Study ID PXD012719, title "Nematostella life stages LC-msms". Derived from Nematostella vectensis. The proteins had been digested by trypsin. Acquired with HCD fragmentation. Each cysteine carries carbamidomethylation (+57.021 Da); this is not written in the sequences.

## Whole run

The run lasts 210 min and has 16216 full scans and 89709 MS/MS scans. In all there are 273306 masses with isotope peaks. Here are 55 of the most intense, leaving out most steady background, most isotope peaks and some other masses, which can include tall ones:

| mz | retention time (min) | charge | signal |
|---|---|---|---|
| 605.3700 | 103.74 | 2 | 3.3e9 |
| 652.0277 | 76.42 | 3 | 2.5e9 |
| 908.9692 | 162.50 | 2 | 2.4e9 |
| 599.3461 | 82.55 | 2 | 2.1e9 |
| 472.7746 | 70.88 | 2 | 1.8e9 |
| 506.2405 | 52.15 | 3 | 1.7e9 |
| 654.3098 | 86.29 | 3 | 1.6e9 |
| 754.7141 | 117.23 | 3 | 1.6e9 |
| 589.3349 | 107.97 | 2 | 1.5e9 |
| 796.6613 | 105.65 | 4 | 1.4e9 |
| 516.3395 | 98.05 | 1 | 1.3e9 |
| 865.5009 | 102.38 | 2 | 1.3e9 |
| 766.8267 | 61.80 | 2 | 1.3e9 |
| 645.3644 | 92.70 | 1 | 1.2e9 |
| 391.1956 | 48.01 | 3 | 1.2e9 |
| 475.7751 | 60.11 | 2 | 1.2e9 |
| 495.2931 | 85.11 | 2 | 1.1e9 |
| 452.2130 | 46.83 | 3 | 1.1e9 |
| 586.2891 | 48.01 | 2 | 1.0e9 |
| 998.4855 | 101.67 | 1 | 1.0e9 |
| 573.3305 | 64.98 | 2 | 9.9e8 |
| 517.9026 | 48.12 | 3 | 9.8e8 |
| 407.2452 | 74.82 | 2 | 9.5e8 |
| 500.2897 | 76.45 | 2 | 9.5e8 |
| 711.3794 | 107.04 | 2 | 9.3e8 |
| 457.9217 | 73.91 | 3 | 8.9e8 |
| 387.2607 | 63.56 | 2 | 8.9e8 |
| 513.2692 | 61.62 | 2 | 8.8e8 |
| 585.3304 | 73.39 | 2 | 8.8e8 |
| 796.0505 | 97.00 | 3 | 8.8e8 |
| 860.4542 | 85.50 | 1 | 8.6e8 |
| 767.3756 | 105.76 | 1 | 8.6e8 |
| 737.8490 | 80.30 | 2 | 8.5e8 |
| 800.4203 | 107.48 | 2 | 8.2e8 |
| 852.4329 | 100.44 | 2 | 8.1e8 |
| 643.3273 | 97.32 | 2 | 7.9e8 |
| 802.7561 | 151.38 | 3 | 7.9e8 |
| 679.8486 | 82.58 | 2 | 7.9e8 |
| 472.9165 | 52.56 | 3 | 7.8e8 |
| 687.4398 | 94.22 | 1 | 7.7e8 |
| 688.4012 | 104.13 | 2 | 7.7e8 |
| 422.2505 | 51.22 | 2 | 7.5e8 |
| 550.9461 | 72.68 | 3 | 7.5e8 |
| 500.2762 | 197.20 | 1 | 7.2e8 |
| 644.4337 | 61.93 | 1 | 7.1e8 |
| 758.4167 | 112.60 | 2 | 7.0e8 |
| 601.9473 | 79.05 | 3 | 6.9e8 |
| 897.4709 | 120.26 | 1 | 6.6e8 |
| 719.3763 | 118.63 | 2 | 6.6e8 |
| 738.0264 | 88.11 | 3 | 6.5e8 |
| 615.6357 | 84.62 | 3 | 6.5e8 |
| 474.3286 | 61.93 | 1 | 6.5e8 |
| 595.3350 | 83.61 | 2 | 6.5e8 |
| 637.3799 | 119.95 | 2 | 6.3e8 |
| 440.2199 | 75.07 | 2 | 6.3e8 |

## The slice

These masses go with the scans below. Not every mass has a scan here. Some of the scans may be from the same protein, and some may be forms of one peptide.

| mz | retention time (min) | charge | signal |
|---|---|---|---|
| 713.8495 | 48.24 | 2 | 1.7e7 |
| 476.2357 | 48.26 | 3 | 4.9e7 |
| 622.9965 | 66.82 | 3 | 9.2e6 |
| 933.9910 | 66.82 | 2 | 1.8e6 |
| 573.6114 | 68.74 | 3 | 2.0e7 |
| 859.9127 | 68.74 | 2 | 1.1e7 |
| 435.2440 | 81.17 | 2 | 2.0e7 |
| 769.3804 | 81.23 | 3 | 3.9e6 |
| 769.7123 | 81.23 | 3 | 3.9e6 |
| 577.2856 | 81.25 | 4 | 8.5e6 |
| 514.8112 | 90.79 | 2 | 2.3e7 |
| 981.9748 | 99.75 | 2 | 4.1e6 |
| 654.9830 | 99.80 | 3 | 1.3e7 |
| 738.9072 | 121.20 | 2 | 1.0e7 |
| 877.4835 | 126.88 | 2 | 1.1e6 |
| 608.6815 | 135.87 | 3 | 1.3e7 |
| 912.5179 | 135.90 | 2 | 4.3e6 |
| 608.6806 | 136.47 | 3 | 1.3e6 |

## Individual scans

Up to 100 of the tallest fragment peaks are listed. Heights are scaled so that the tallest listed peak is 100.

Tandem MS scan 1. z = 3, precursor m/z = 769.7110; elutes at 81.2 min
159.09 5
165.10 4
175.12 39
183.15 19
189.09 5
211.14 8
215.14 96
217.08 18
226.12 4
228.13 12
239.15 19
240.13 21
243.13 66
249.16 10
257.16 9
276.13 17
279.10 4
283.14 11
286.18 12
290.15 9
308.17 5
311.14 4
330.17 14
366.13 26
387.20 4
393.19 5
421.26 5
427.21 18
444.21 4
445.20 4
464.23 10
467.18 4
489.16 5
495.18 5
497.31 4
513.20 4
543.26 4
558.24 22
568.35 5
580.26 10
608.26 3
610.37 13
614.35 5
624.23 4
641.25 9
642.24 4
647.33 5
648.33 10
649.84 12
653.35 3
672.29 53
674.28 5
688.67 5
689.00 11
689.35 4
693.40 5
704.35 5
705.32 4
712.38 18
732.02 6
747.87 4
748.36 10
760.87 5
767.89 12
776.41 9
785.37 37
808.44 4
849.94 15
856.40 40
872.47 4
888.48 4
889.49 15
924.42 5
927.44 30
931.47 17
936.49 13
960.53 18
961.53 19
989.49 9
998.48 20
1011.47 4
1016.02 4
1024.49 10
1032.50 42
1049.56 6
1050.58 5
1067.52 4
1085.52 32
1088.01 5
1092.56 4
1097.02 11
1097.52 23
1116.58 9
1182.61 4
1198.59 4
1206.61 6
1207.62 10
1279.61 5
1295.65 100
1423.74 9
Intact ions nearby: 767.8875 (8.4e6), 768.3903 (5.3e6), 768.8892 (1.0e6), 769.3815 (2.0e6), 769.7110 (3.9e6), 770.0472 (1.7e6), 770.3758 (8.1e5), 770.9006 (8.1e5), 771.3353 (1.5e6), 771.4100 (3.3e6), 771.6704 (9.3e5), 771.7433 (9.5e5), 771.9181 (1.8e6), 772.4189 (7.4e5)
Annotation:
175.12	y1
290.15	y2
427.21	y3
558.24	y4
672.29	y5
785.37	y6
393.19	y6²⁺
856.40	y7
927.44	y8
464.23	y8²⁺
998.48	y9
1085.52	y10
543.26	y10²⁺
1198.59	y11
1295.65	y12
648.33	y12²⁺
1423.74	y13
712.38	y13²⁺
776.41	y14²⁺
849.94	y15²⁺
931.47	y16²⁺
1032.50	y18²⁺
688.67	y18³⁺
1097.02	y19²⁺
243.13	b2
330.17	b3
445.20	b4
608.26	b5
1011.47	b8
767.89	y14-NH3²⁺
1088.01	y19-H2O²⁺
215.14	a2
580.26	a5
183.15	internal-PI-CO
189.09	internal-ES-CO
211.14	internal-PI
217.08	internal-ES
228.13	internal-LN
257.16	internal-QK
276.13	internal-FQ
279.10	internal-DY
283.14	internal-YF-CO
311.14	internal-YF
366.13	internal-SDY
513.20	internal-SDYF
689.00	y18³⁺ M+1
1097.52	y19²⁺ M+1
ID: IESDYFQKPISAAALNMHDR via the M+1 peak (confidence 99%)

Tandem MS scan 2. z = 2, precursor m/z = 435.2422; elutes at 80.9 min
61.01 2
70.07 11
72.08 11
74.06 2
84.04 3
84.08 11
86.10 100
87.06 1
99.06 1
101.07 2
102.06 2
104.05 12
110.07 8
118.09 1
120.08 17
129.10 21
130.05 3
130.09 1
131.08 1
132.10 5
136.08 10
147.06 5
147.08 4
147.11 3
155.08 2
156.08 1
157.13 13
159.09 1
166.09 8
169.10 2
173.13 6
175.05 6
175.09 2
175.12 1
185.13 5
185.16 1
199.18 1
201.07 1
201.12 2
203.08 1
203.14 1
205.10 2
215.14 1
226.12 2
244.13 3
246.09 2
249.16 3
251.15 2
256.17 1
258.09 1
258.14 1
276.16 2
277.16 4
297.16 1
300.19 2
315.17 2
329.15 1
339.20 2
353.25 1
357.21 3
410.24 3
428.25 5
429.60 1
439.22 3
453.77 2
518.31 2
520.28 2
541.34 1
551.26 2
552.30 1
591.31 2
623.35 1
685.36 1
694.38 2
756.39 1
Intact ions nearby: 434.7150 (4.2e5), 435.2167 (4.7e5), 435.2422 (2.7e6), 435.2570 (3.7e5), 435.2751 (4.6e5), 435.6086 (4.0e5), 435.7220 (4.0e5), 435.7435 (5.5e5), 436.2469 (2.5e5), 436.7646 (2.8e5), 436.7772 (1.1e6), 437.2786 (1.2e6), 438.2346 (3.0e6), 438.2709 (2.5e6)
Annotation:
166.09	y1
329.15	y2
685.36	y5
756.39	y6
185.13	b2
428.25	b4
541.34	b5
277.16	y4-NH3²⁺
410.24	b4-H2O
157.13	a2
244.13	internal-DK
315.17	internal-ADK
357.21	internal-DKL
520.28	internal-DKLY
84.08	K-NH3 immonium
86.10	L/I immonium
120.08	F immonium
136.08	Y immonium
ID: LADKLYF (confidence 35%)

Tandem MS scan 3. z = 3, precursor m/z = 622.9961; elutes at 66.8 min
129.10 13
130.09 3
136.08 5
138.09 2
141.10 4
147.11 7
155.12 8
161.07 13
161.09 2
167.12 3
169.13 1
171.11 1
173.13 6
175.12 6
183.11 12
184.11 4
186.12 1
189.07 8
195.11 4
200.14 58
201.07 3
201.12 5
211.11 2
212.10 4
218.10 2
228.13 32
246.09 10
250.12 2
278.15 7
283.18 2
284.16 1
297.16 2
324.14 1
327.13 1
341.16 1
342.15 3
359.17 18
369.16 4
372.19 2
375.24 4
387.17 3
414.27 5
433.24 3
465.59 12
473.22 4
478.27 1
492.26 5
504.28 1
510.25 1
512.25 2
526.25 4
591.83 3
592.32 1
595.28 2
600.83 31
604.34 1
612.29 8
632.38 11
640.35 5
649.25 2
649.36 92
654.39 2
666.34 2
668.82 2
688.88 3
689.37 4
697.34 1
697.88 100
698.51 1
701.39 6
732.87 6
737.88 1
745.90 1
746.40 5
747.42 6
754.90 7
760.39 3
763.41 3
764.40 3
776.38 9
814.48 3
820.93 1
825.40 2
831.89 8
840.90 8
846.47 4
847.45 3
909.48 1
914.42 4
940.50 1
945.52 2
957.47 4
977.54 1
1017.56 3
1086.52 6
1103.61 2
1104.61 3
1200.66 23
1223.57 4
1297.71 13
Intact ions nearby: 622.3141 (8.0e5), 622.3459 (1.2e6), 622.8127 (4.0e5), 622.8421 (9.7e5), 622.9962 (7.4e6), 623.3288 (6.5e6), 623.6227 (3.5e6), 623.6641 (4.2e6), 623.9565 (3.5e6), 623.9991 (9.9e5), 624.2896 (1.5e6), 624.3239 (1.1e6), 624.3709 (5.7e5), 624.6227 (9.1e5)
Annotation:
175.12	y1
375.24	y3
504.28	y4
632.38	y5
846.47	y7
1103.61	y10
1200.66	y11
600.83	y11²⁺
1297.71	y12
649.36	y12²⁺
697.88	y13²⁺
754.90	y14²⁺
228.13	b2
359.17	b3
473.22	b4
591.83	y11-H2O²⁺
592.32	y11-NH3²⁺
640.35	y12-H2O²⁺
688.88	y13-H2O²⁺
689.37	y13-NH3²⁺
745.90	y14-H2O²⁺
746.40	y14-NH3²⁺
211.11	b2-NH3
341.16	b3-H2O
342.15	b3-NH3
200.14	a2
167.12	internal-PP-CO
173.13	internal-TV-CO
183.11	internal-TV-H2O
184.11	internal-NP-CO
195.11	internal-PP
201.12	internal-TV
212.10	internal-NP
218.10	internal-MN-CO
246.09	internal-MN
ID: NLMNPPPGTVVDKEVTR (confidence 99%)

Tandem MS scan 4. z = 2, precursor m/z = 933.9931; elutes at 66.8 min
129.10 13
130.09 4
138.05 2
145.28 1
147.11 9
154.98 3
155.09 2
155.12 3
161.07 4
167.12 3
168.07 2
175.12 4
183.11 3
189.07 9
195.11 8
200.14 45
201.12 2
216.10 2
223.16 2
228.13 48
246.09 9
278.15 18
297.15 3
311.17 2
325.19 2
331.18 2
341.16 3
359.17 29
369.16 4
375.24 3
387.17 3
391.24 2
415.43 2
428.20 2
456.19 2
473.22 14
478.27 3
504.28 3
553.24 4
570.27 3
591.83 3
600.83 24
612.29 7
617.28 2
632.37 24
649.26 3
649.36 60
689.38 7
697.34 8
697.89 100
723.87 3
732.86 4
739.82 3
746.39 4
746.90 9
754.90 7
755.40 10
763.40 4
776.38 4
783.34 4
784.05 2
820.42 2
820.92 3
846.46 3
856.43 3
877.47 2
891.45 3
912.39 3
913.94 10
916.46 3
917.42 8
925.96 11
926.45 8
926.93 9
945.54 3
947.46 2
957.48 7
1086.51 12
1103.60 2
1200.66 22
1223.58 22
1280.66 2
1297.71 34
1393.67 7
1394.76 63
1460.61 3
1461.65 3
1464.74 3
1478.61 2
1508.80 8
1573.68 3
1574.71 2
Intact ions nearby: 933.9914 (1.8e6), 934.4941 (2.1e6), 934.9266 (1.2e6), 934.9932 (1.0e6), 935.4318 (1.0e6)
Same neutral mass as scan 3, at another charge and at about the same time. Shared peaks include scan 3's y7, y10, y11, y11²⁺, y12, y12²⁺, y13²⁺ and y14²⁺.
Annotation:
175.12	y1
375.24	y3
504.28	y4
632.37	y5
846.46	y7
945.54	y8
1103.60	y10
1200.66	y11
600.83	y11²⁺
1297.71	y12
649.36	y12²⁺
1394.76	y13
697.89	y13²⁺
1508.80	y14
754.90	y14²⁺
820.42	y15²⁺
228.13	b2
359.17	b3
473.22	b4
570.27	b5
591.83	y11-H2O²⁺
746.39	y14-NH3²⁺
341.16	b3-H2O
456.19	b4-NH3
553.24	b5-NH3
200.14	a2
331.18	a3
167.12	internal-PP-CO
183.11	internal-TV-H2O
195.11	internal-PP
201.12	internal-TV
246.09	internal-MN
755.40	y14²⁺ M+1
ID: NLMNPPPGTVVDKEVTR (confidence 99%)

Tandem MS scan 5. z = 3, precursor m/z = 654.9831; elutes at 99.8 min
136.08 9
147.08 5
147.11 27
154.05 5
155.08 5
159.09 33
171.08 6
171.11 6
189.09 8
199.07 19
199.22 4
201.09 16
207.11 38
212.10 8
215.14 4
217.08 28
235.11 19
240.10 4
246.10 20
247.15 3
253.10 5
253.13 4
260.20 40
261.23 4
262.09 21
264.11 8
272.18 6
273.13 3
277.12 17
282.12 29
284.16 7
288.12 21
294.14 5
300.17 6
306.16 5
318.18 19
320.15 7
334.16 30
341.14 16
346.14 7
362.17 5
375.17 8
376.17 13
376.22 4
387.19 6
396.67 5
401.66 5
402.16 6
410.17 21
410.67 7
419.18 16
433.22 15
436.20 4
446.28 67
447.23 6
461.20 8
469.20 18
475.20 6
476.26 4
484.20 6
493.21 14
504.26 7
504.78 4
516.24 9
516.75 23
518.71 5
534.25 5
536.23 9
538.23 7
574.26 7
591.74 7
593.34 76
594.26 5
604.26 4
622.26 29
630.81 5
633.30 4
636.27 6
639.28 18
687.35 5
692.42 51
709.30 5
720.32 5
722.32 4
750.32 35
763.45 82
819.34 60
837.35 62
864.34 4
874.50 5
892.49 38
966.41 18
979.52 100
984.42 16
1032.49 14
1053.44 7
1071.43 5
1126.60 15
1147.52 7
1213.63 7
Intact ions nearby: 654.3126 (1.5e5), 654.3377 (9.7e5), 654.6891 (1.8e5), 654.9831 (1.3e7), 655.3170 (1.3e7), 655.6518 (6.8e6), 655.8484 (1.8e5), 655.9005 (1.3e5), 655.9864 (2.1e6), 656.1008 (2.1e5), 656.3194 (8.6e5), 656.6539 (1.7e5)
Annotation:
147.11	y1
260.20	y2
446.28	y3
593.34	y4
692.42	y5
763.45	y6
892.49	y7
979.52	y8
1126.60	y9
1213.63	y10
282.12	b3
493.21	b5
622.26	b6
750.32	b7
837.35	b8
419.18	b8²⁺
984.42	b9
536.23	b10²⁺
636.27	b12²⁺
264.11	b3-H2O
819.34	b8-H2O
410.17	b8-H2O²⁺
410.67	b8-NH3²⁺
966.41	b9-H2O
484.20	b9-NH3²⁺
1053.44	b10-H2O
591.74	b11-H2O²⁺
594.26	a6
722.32	a7
171.11	internal-AV
189.09	internal-SE-CO
199.07	internal-SE-H2O
201.09	internal-EA
207.11	internal-SF-CO
212.10	internal-PN
217.08	internal-SE
235.11	internal-SF
247.15	internal-VF
272.18	internal-WL-CO
288.12	internal-SEA
300.17	internal-WL
306.16	internal-FW-CO
318.18	internal-AVF
334.16	internal-FW
341.14	internal-PNE
387.19	internal-SEAV
433.22	internal-VFW
436.20	internal-SHPN
469.20	internal-PNEQ
504.26	internal-AVFW
159.09	W immonium
ID: GSHPNEQSFSEAVFWLK (confidence 99%)

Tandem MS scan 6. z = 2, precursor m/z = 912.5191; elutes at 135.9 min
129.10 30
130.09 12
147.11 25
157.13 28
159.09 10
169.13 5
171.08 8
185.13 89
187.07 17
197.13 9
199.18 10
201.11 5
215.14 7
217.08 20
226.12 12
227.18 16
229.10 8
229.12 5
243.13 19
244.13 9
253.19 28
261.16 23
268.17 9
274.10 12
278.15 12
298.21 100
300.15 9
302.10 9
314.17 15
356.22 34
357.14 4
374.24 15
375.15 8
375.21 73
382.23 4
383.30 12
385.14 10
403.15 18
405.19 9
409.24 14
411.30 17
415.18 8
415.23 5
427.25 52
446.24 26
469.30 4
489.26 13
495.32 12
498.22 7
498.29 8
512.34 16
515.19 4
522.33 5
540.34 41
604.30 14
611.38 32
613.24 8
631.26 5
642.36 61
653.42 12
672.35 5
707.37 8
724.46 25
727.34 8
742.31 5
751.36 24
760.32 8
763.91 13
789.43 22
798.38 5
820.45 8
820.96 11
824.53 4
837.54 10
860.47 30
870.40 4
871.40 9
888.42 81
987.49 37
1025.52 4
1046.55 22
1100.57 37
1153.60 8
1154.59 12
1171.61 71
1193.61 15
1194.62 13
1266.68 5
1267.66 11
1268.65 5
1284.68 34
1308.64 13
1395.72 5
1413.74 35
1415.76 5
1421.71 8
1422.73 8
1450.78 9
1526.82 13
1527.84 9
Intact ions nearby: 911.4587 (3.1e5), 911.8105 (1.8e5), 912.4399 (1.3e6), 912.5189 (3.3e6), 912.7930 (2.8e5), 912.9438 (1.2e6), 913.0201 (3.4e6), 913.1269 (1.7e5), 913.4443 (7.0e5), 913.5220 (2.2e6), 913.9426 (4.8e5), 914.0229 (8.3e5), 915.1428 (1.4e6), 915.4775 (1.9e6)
Annotation:
147.11	y1
261.16	y2
374.24	y3
489.26	y4
604.30	y5
751.36	y6
888.42	y7
987.49	y8
1100.57	y9
1171.61	y10
1284.68	y11
1413.74	y12
707.37	y12²⁺
1526.82	y13
763.91	y13²⁺
820.45	y14²⁺
185.13	b2
298.21	b3
411.30	b4
540.34	b5
653.42	b6
724.46	b7
837.54	b8
1450.78	b13
129.10	y1-H2O
130.09	y1-NH3
244.13	y2-NH3
871.40	y7-NH3
1153.60	y10-H2O
1154.59	y10-NH3
1266.68	y11-H2O
1267.66	y11-NH3
1395.72	y12-H2O
522.33	b5-H2O
157.13	a2
383.30	a4
512.34	a5
199.18	internal-LL-CO
215.14	internal-LE-CO
227.18	internal-LL
229.12	internal-DL
243.13	internal-LE
314.17	internal-EIA
356.22	internal-LLE
427.25	internal-ALLE
469.30	internal-LLEI
515.19	internal-HFDD
820.96	y14²⁺ M+1
ID: LALLEIALVHFDDLNK (confidence 99%)
Likely interfering peptide: TDGELDFWAFPVAPMK/2 at m/z 912.44, with b2 217.08, b3 274.10, y2 278.15, y3 375.21, b4 403.15, y4 446.24, b6 631.26, y6 642.36, y7 789.43, y8 860.47, y9 1046.55, y11 1308.64

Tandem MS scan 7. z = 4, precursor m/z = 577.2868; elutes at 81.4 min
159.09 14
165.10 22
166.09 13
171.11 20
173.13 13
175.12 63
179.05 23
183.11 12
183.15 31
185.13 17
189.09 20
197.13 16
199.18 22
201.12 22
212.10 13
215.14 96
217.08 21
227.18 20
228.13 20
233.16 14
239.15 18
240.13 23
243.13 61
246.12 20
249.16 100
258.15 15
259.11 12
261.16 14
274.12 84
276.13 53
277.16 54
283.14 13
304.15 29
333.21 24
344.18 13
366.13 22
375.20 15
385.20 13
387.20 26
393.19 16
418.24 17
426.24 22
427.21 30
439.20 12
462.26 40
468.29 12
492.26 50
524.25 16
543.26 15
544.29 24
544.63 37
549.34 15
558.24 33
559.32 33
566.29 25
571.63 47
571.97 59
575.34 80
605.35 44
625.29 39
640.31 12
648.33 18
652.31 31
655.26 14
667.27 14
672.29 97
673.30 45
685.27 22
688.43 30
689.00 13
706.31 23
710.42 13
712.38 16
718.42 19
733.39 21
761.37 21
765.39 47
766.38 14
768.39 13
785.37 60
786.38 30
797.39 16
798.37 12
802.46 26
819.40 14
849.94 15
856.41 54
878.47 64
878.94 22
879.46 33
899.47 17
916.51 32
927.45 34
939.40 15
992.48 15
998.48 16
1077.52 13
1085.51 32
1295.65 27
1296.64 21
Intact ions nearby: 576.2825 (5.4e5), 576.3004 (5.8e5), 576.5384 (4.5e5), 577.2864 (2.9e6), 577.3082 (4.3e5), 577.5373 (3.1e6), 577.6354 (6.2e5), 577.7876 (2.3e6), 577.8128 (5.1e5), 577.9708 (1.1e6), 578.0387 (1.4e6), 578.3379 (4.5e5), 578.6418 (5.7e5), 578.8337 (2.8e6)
Annotation:
175.12	y1
427.21	y3
558.24	y4
672.29	y5
785.37	y6
393.19	y6²⁺
856.41	y7
927.45	y8
998.48	y9
1085.51	y10
543.26	y10²⁺
1295.65	y12
648.33	y12²⁺
712.38	y13²⁺
849.94	y15²⁺
243.13	b2
761.37	b14²⁺
655.26	y5-NH3
215.14	a2
366.13	internal-SDY
439.20	internal-YFQ
ID: IESDYFQKPISAAALNMHDR (confidence 99%)

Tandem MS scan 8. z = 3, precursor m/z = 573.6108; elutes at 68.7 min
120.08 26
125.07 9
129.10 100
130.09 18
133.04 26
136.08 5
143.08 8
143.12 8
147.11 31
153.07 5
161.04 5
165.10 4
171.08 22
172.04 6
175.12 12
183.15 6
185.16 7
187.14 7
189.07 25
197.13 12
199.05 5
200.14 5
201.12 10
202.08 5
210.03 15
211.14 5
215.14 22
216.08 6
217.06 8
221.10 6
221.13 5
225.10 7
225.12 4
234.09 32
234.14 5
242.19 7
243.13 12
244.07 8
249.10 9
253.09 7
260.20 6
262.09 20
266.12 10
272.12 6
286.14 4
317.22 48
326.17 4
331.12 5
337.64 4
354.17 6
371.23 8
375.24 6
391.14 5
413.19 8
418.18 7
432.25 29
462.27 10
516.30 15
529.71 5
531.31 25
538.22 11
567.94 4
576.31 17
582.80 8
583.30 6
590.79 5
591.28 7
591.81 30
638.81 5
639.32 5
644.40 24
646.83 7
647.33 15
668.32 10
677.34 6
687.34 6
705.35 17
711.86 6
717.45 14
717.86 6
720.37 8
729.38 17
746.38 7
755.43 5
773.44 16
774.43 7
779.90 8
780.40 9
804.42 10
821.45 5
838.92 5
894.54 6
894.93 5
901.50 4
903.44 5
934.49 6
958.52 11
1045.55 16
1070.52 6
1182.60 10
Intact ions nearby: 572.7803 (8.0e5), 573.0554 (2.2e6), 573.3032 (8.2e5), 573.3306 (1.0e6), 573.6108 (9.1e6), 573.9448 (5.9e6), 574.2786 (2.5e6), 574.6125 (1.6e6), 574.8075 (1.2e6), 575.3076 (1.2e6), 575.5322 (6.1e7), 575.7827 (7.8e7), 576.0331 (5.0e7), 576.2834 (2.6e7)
Annotation:
147.11	y1
260.20	y2
317.22	y3
432.25	y4
531.31	y5
644.40	y6
773.44	y7
901.50	y8
958.52	y9
1045.55	y10
1182.60	y11
591.81	y11²⁺
729.38	y13²⁺
779.90	y14²⁺
262.09	b2
337.64	b5²⁺
538.22	b9²⁺
129.10	y1-H2O
130.09	y1-NH3
242.19	y2-H2O
755.43	y7-H2O
582.80	y11-H2O²⁺
583.30	y11-NH3²⁺
646.83	y12-H2O²⁺
647.33	y12-NH3²⁺
720.37	y13-H2O²⁺
244.07	b2-H2O
391.14	b3-H2O
529.71	b9-NH3²⁺
133.04	a1
234.09	a2
567.94	p-NH3³⁺
215.14	internal-EL-CO
225.10	internal-HS
225.12	internal-EL-H2O
243.13	internal-EL
266.12	internal-QH
272.12	internal-VDG
286.14	internal-DGL
413.19	internal-FQH
120.08	F immonium
780.40	y14²⁺ M+1
ID: CTFQHSGQELVDGLK (confidence 99%)

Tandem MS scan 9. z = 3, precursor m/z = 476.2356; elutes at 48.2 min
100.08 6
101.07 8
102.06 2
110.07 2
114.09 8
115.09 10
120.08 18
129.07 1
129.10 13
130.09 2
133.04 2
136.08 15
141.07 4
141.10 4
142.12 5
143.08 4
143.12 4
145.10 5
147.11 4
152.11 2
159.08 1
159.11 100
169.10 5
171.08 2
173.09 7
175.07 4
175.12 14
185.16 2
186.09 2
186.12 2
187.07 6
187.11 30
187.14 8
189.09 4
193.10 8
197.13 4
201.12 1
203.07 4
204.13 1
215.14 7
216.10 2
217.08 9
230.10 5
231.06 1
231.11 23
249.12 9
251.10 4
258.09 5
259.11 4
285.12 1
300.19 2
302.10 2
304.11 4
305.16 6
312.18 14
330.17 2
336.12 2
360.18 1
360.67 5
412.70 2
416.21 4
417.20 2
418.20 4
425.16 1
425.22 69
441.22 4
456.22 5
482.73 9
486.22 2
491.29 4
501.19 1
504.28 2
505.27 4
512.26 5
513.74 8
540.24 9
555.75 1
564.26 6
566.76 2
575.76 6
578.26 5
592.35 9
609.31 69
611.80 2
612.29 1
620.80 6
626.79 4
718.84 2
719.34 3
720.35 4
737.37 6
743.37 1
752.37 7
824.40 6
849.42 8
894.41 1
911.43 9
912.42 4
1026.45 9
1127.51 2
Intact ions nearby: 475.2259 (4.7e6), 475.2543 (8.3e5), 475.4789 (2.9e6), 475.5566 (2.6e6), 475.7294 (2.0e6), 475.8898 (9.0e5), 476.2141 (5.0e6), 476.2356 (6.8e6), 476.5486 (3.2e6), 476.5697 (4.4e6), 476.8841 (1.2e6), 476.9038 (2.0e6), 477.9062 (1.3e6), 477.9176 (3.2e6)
Annotation:
175.12	y1
312.18	y2
441.22	y3
512.26	y4
609.31	y5
305.16	y5²⁺
737.37	y6
824.40	y7
412.70	y7²⁺
911.43	y8
456.22	y8²⁺
1026.45	y9
513.74	y9²⁺
1127.51	y10
564.26	y10²⁺
620.80	y11²⁺
187.11	b2
300.19	b3
626.79	b12²⁺
720.35	y6-NH3
360.18	y6-H2O²⁺
360.67	y6-NH3²⁺
894.41	y8-NH3
555.75	y10-NH3²⁺
611.80	y11-H2O²⁺
612.29	y11-NH3²⁺
169.10	b2-H2O
159.11	a2
175.07	internal-SS
187.14	internal-LT-CO
189.09	internal-TD-CO
197.13	internal-LT-H2O
203.07	internal-DS
215.14	internal-LT
216.10	internal-SQ
217.08	internal-TD
304.11	internal-TDS
330.17	internal-LTD
417.20	internal-LTDS
101.07	Q immonium
102.06	E immonium
110.07	H immonium
ID: SVLTDSSQPAEHR (confidence 99%)

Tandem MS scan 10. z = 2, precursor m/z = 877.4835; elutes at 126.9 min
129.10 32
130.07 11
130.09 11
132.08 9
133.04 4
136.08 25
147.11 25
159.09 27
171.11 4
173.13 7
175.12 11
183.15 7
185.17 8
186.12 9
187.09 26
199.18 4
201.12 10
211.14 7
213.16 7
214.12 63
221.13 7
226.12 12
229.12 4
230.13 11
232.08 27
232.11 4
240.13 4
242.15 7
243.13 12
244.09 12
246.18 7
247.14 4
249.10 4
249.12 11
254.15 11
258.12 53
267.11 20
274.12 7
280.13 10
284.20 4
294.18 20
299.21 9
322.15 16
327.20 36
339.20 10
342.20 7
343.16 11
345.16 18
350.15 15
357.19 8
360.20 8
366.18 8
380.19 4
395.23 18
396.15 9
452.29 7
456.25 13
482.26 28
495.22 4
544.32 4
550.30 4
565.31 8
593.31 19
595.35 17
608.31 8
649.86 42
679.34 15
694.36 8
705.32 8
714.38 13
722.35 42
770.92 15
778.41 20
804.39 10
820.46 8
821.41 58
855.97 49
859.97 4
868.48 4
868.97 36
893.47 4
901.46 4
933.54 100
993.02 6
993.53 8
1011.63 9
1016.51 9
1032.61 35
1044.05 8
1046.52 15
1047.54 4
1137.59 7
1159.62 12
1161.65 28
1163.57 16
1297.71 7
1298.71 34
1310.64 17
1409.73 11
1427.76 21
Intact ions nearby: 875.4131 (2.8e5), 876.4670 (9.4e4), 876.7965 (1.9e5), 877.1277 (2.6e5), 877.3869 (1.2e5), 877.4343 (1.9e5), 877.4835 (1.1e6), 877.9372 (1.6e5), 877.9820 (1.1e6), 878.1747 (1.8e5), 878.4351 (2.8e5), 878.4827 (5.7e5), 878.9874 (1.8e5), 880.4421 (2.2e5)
Annotation:
147.11	y1
294.18	y2
395.23	y3
482.26	y4
595.35	y5
933.54	y8
1032.61	y9
1161.65	y10
1298.71	y11
649.86	y11²⁺
1427.76	y12
714.38	y12²⁺
770.92	y13²⁺
820.46	y14²⁺
214.12	b2
327.20	b3
456.25	b4
593.31	b5
722.35	b6
821.41	b7
1046.52	b9
1159.62	b10
129.10	y1-H2O
130.09	y1-NH3
1409.73	y12-H2O
186.12	a2
299.21	a3
565.31	a5
694.36	a6
868.48	p-H2O²⁺
868.97	p-NH3²⁺
173.13	internal-LS-CO
185.17	internal-VI-CO
201.12	internal-LS
213.16	internal-VI
221.13	internal-TF-CO
226.12	internal-PQ
229.12	internal-EV
242.15	internal-QI
243.13	internal-IE
249.10	internal-EH-H2O
249.12	internal-TF
267.11	internal-EH
339.20	internal-PQI
342.20	internal-VIE
366.18	internal-HEV
380.19	internal-IEH
396.15	internal-EHE
452.29	internal-PQIL
495.22	internal-EHEV
ID: [Carbamyl]-AVIEHEVPQILSTFK (confidence 85%)

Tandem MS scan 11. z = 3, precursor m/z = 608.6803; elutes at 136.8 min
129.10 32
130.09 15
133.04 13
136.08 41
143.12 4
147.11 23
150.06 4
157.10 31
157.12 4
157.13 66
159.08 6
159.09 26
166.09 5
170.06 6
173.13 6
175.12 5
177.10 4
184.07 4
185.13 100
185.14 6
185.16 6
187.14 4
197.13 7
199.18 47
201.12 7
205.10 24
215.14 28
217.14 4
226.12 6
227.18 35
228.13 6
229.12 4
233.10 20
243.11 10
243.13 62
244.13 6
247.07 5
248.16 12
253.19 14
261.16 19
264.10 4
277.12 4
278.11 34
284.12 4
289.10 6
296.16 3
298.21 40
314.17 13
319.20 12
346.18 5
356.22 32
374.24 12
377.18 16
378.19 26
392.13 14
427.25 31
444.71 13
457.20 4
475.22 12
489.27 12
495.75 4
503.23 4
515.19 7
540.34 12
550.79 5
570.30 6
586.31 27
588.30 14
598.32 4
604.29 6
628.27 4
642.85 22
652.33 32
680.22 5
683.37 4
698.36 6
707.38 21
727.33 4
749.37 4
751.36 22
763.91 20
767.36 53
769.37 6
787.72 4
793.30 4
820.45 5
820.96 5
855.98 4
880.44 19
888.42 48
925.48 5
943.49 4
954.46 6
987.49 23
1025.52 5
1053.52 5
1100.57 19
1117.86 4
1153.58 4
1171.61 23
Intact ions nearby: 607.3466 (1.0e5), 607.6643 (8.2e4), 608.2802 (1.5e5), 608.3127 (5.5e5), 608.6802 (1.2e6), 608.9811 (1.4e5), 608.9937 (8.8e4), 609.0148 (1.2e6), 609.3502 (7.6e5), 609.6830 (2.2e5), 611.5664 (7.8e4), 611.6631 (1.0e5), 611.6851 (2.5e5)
The same neutral mass as scan 6, in a different charge state. Shared peaks include that scan's y6, y7, y8, y9, y10, y12²⁺, y13²⁺ and y14²⁺.
Annotation:
147.11	y1
261.16	y2
374.24	y3
489.27	y4
604.29	y5
751.36	y6
888.42	y7
444.71	y7²⁺
987.49	y8
1100.57	y9
550.79	y9²⁺
1171.61	y10
586.31	y10²⁺
642.85	y11²⁺
707.38	y12²⁺
763.91	y13²⁺
820.45	y14²⁺
855.98	y15²⁺
185.13	b2
298.21	b3
540.34	b5
129.10	y1-H2O
130.09	y1-NH3
244.13	y2-NH3
698.36	y12-H2O²⁺
157.13	a2
296.16	internal-EIA-H2O
314.17	internal-EIA
356.22	internal-LLE
427.25	internal-ALLE
515.19	internal-HFDD
820.96	y14²⁺ M+1
ID: LALLEIALVHFDDLNK (confidence 99%)

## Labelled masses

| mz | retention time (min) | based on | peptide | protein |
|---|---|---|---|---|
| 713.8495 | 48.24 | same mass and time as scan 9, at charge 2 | SVLTDSSQPAEHR | Uncharacterized protein (A7SJ78) |
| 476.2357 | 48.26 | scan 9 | SVLTDSSQPAEHR | Uncharacterized protein (A7SJ78) |
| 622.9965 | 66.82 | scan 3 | NLMNPPPGTVVDKEVTR | Piwi1 (A0A286RTH9) |
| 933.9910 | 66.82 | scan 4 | NLMNPPPGTVVDKEVTR | Piwi1 (A0A286RTH9) |
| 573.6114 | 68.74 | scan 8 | CTFQHSGQELVDGLK | Piwi1 (A0A286RTH9) |
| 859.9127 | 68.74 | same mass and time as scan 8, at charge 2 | CTFQHSGQELVDGLK | Piwi1 (A0A286RTH9) |
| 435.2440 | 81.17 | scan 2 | LADKLYF (only a guess) | Piwi1 (A0A286RTH9), if the peptide is right |
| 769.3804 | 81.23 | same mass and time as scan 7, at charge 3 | IESDYFQKPISAAALNMHDR | Uncharacterized protein (A7SJ78) |
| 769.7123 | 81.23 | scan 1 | IESDYFQKPISAAALNMHDR via the M+1 peak | Uncharacterized protein (A7SJ78) |
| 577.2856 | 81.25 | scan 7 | IESDYFQKPISAAALNMHDR | Uncharacterized protein (A7SJ78) |
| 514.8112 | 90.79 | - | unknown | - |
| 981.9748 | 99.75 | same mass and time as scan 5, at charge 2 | GSHPNEQSFSEAVFWLK | Uncharacterized protein (A7SJ78) |
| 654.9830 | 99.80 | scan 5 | GSHPNEQSFSEAVFWLK | Uncharacterized protein (A7SJ78) |
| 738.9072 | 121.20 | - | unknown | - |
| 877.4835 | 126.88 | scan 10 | [Carbamyl]-AVIEHEVPQILSTFK | Piwi1 (A0A286RTH9) |
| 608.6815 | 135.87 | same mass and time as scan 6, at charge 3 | LALLEIALVHFDDLNK | Uncharacterized protein (A7SJ78) |
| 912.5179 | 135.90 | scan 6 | LALLEIALVHFDDLNK | Uncharacterized protein (A7SJ78) |
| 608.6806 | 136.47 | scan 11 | LALLEIALVHFDDLNK | Uncharacterized protein (A7SJ78) |

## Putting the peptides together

- Scans 1, 5, 6, 7, 9 and 11: 4 peptides of Uncharacterized protein (NEMVEDRAFT_v1g245614, A7SJ78). These scans cover residues 50-69, 75-91, 97-109 and 115-130 of its 485 residues.
- Scans 3, 4, 8 and 10: 3 peptides of Piwi1 (A0A286RTH9). These scans cover residues 672-686, 721-735 and 770-786 of its 876 residues. Scan 2 may belong here too.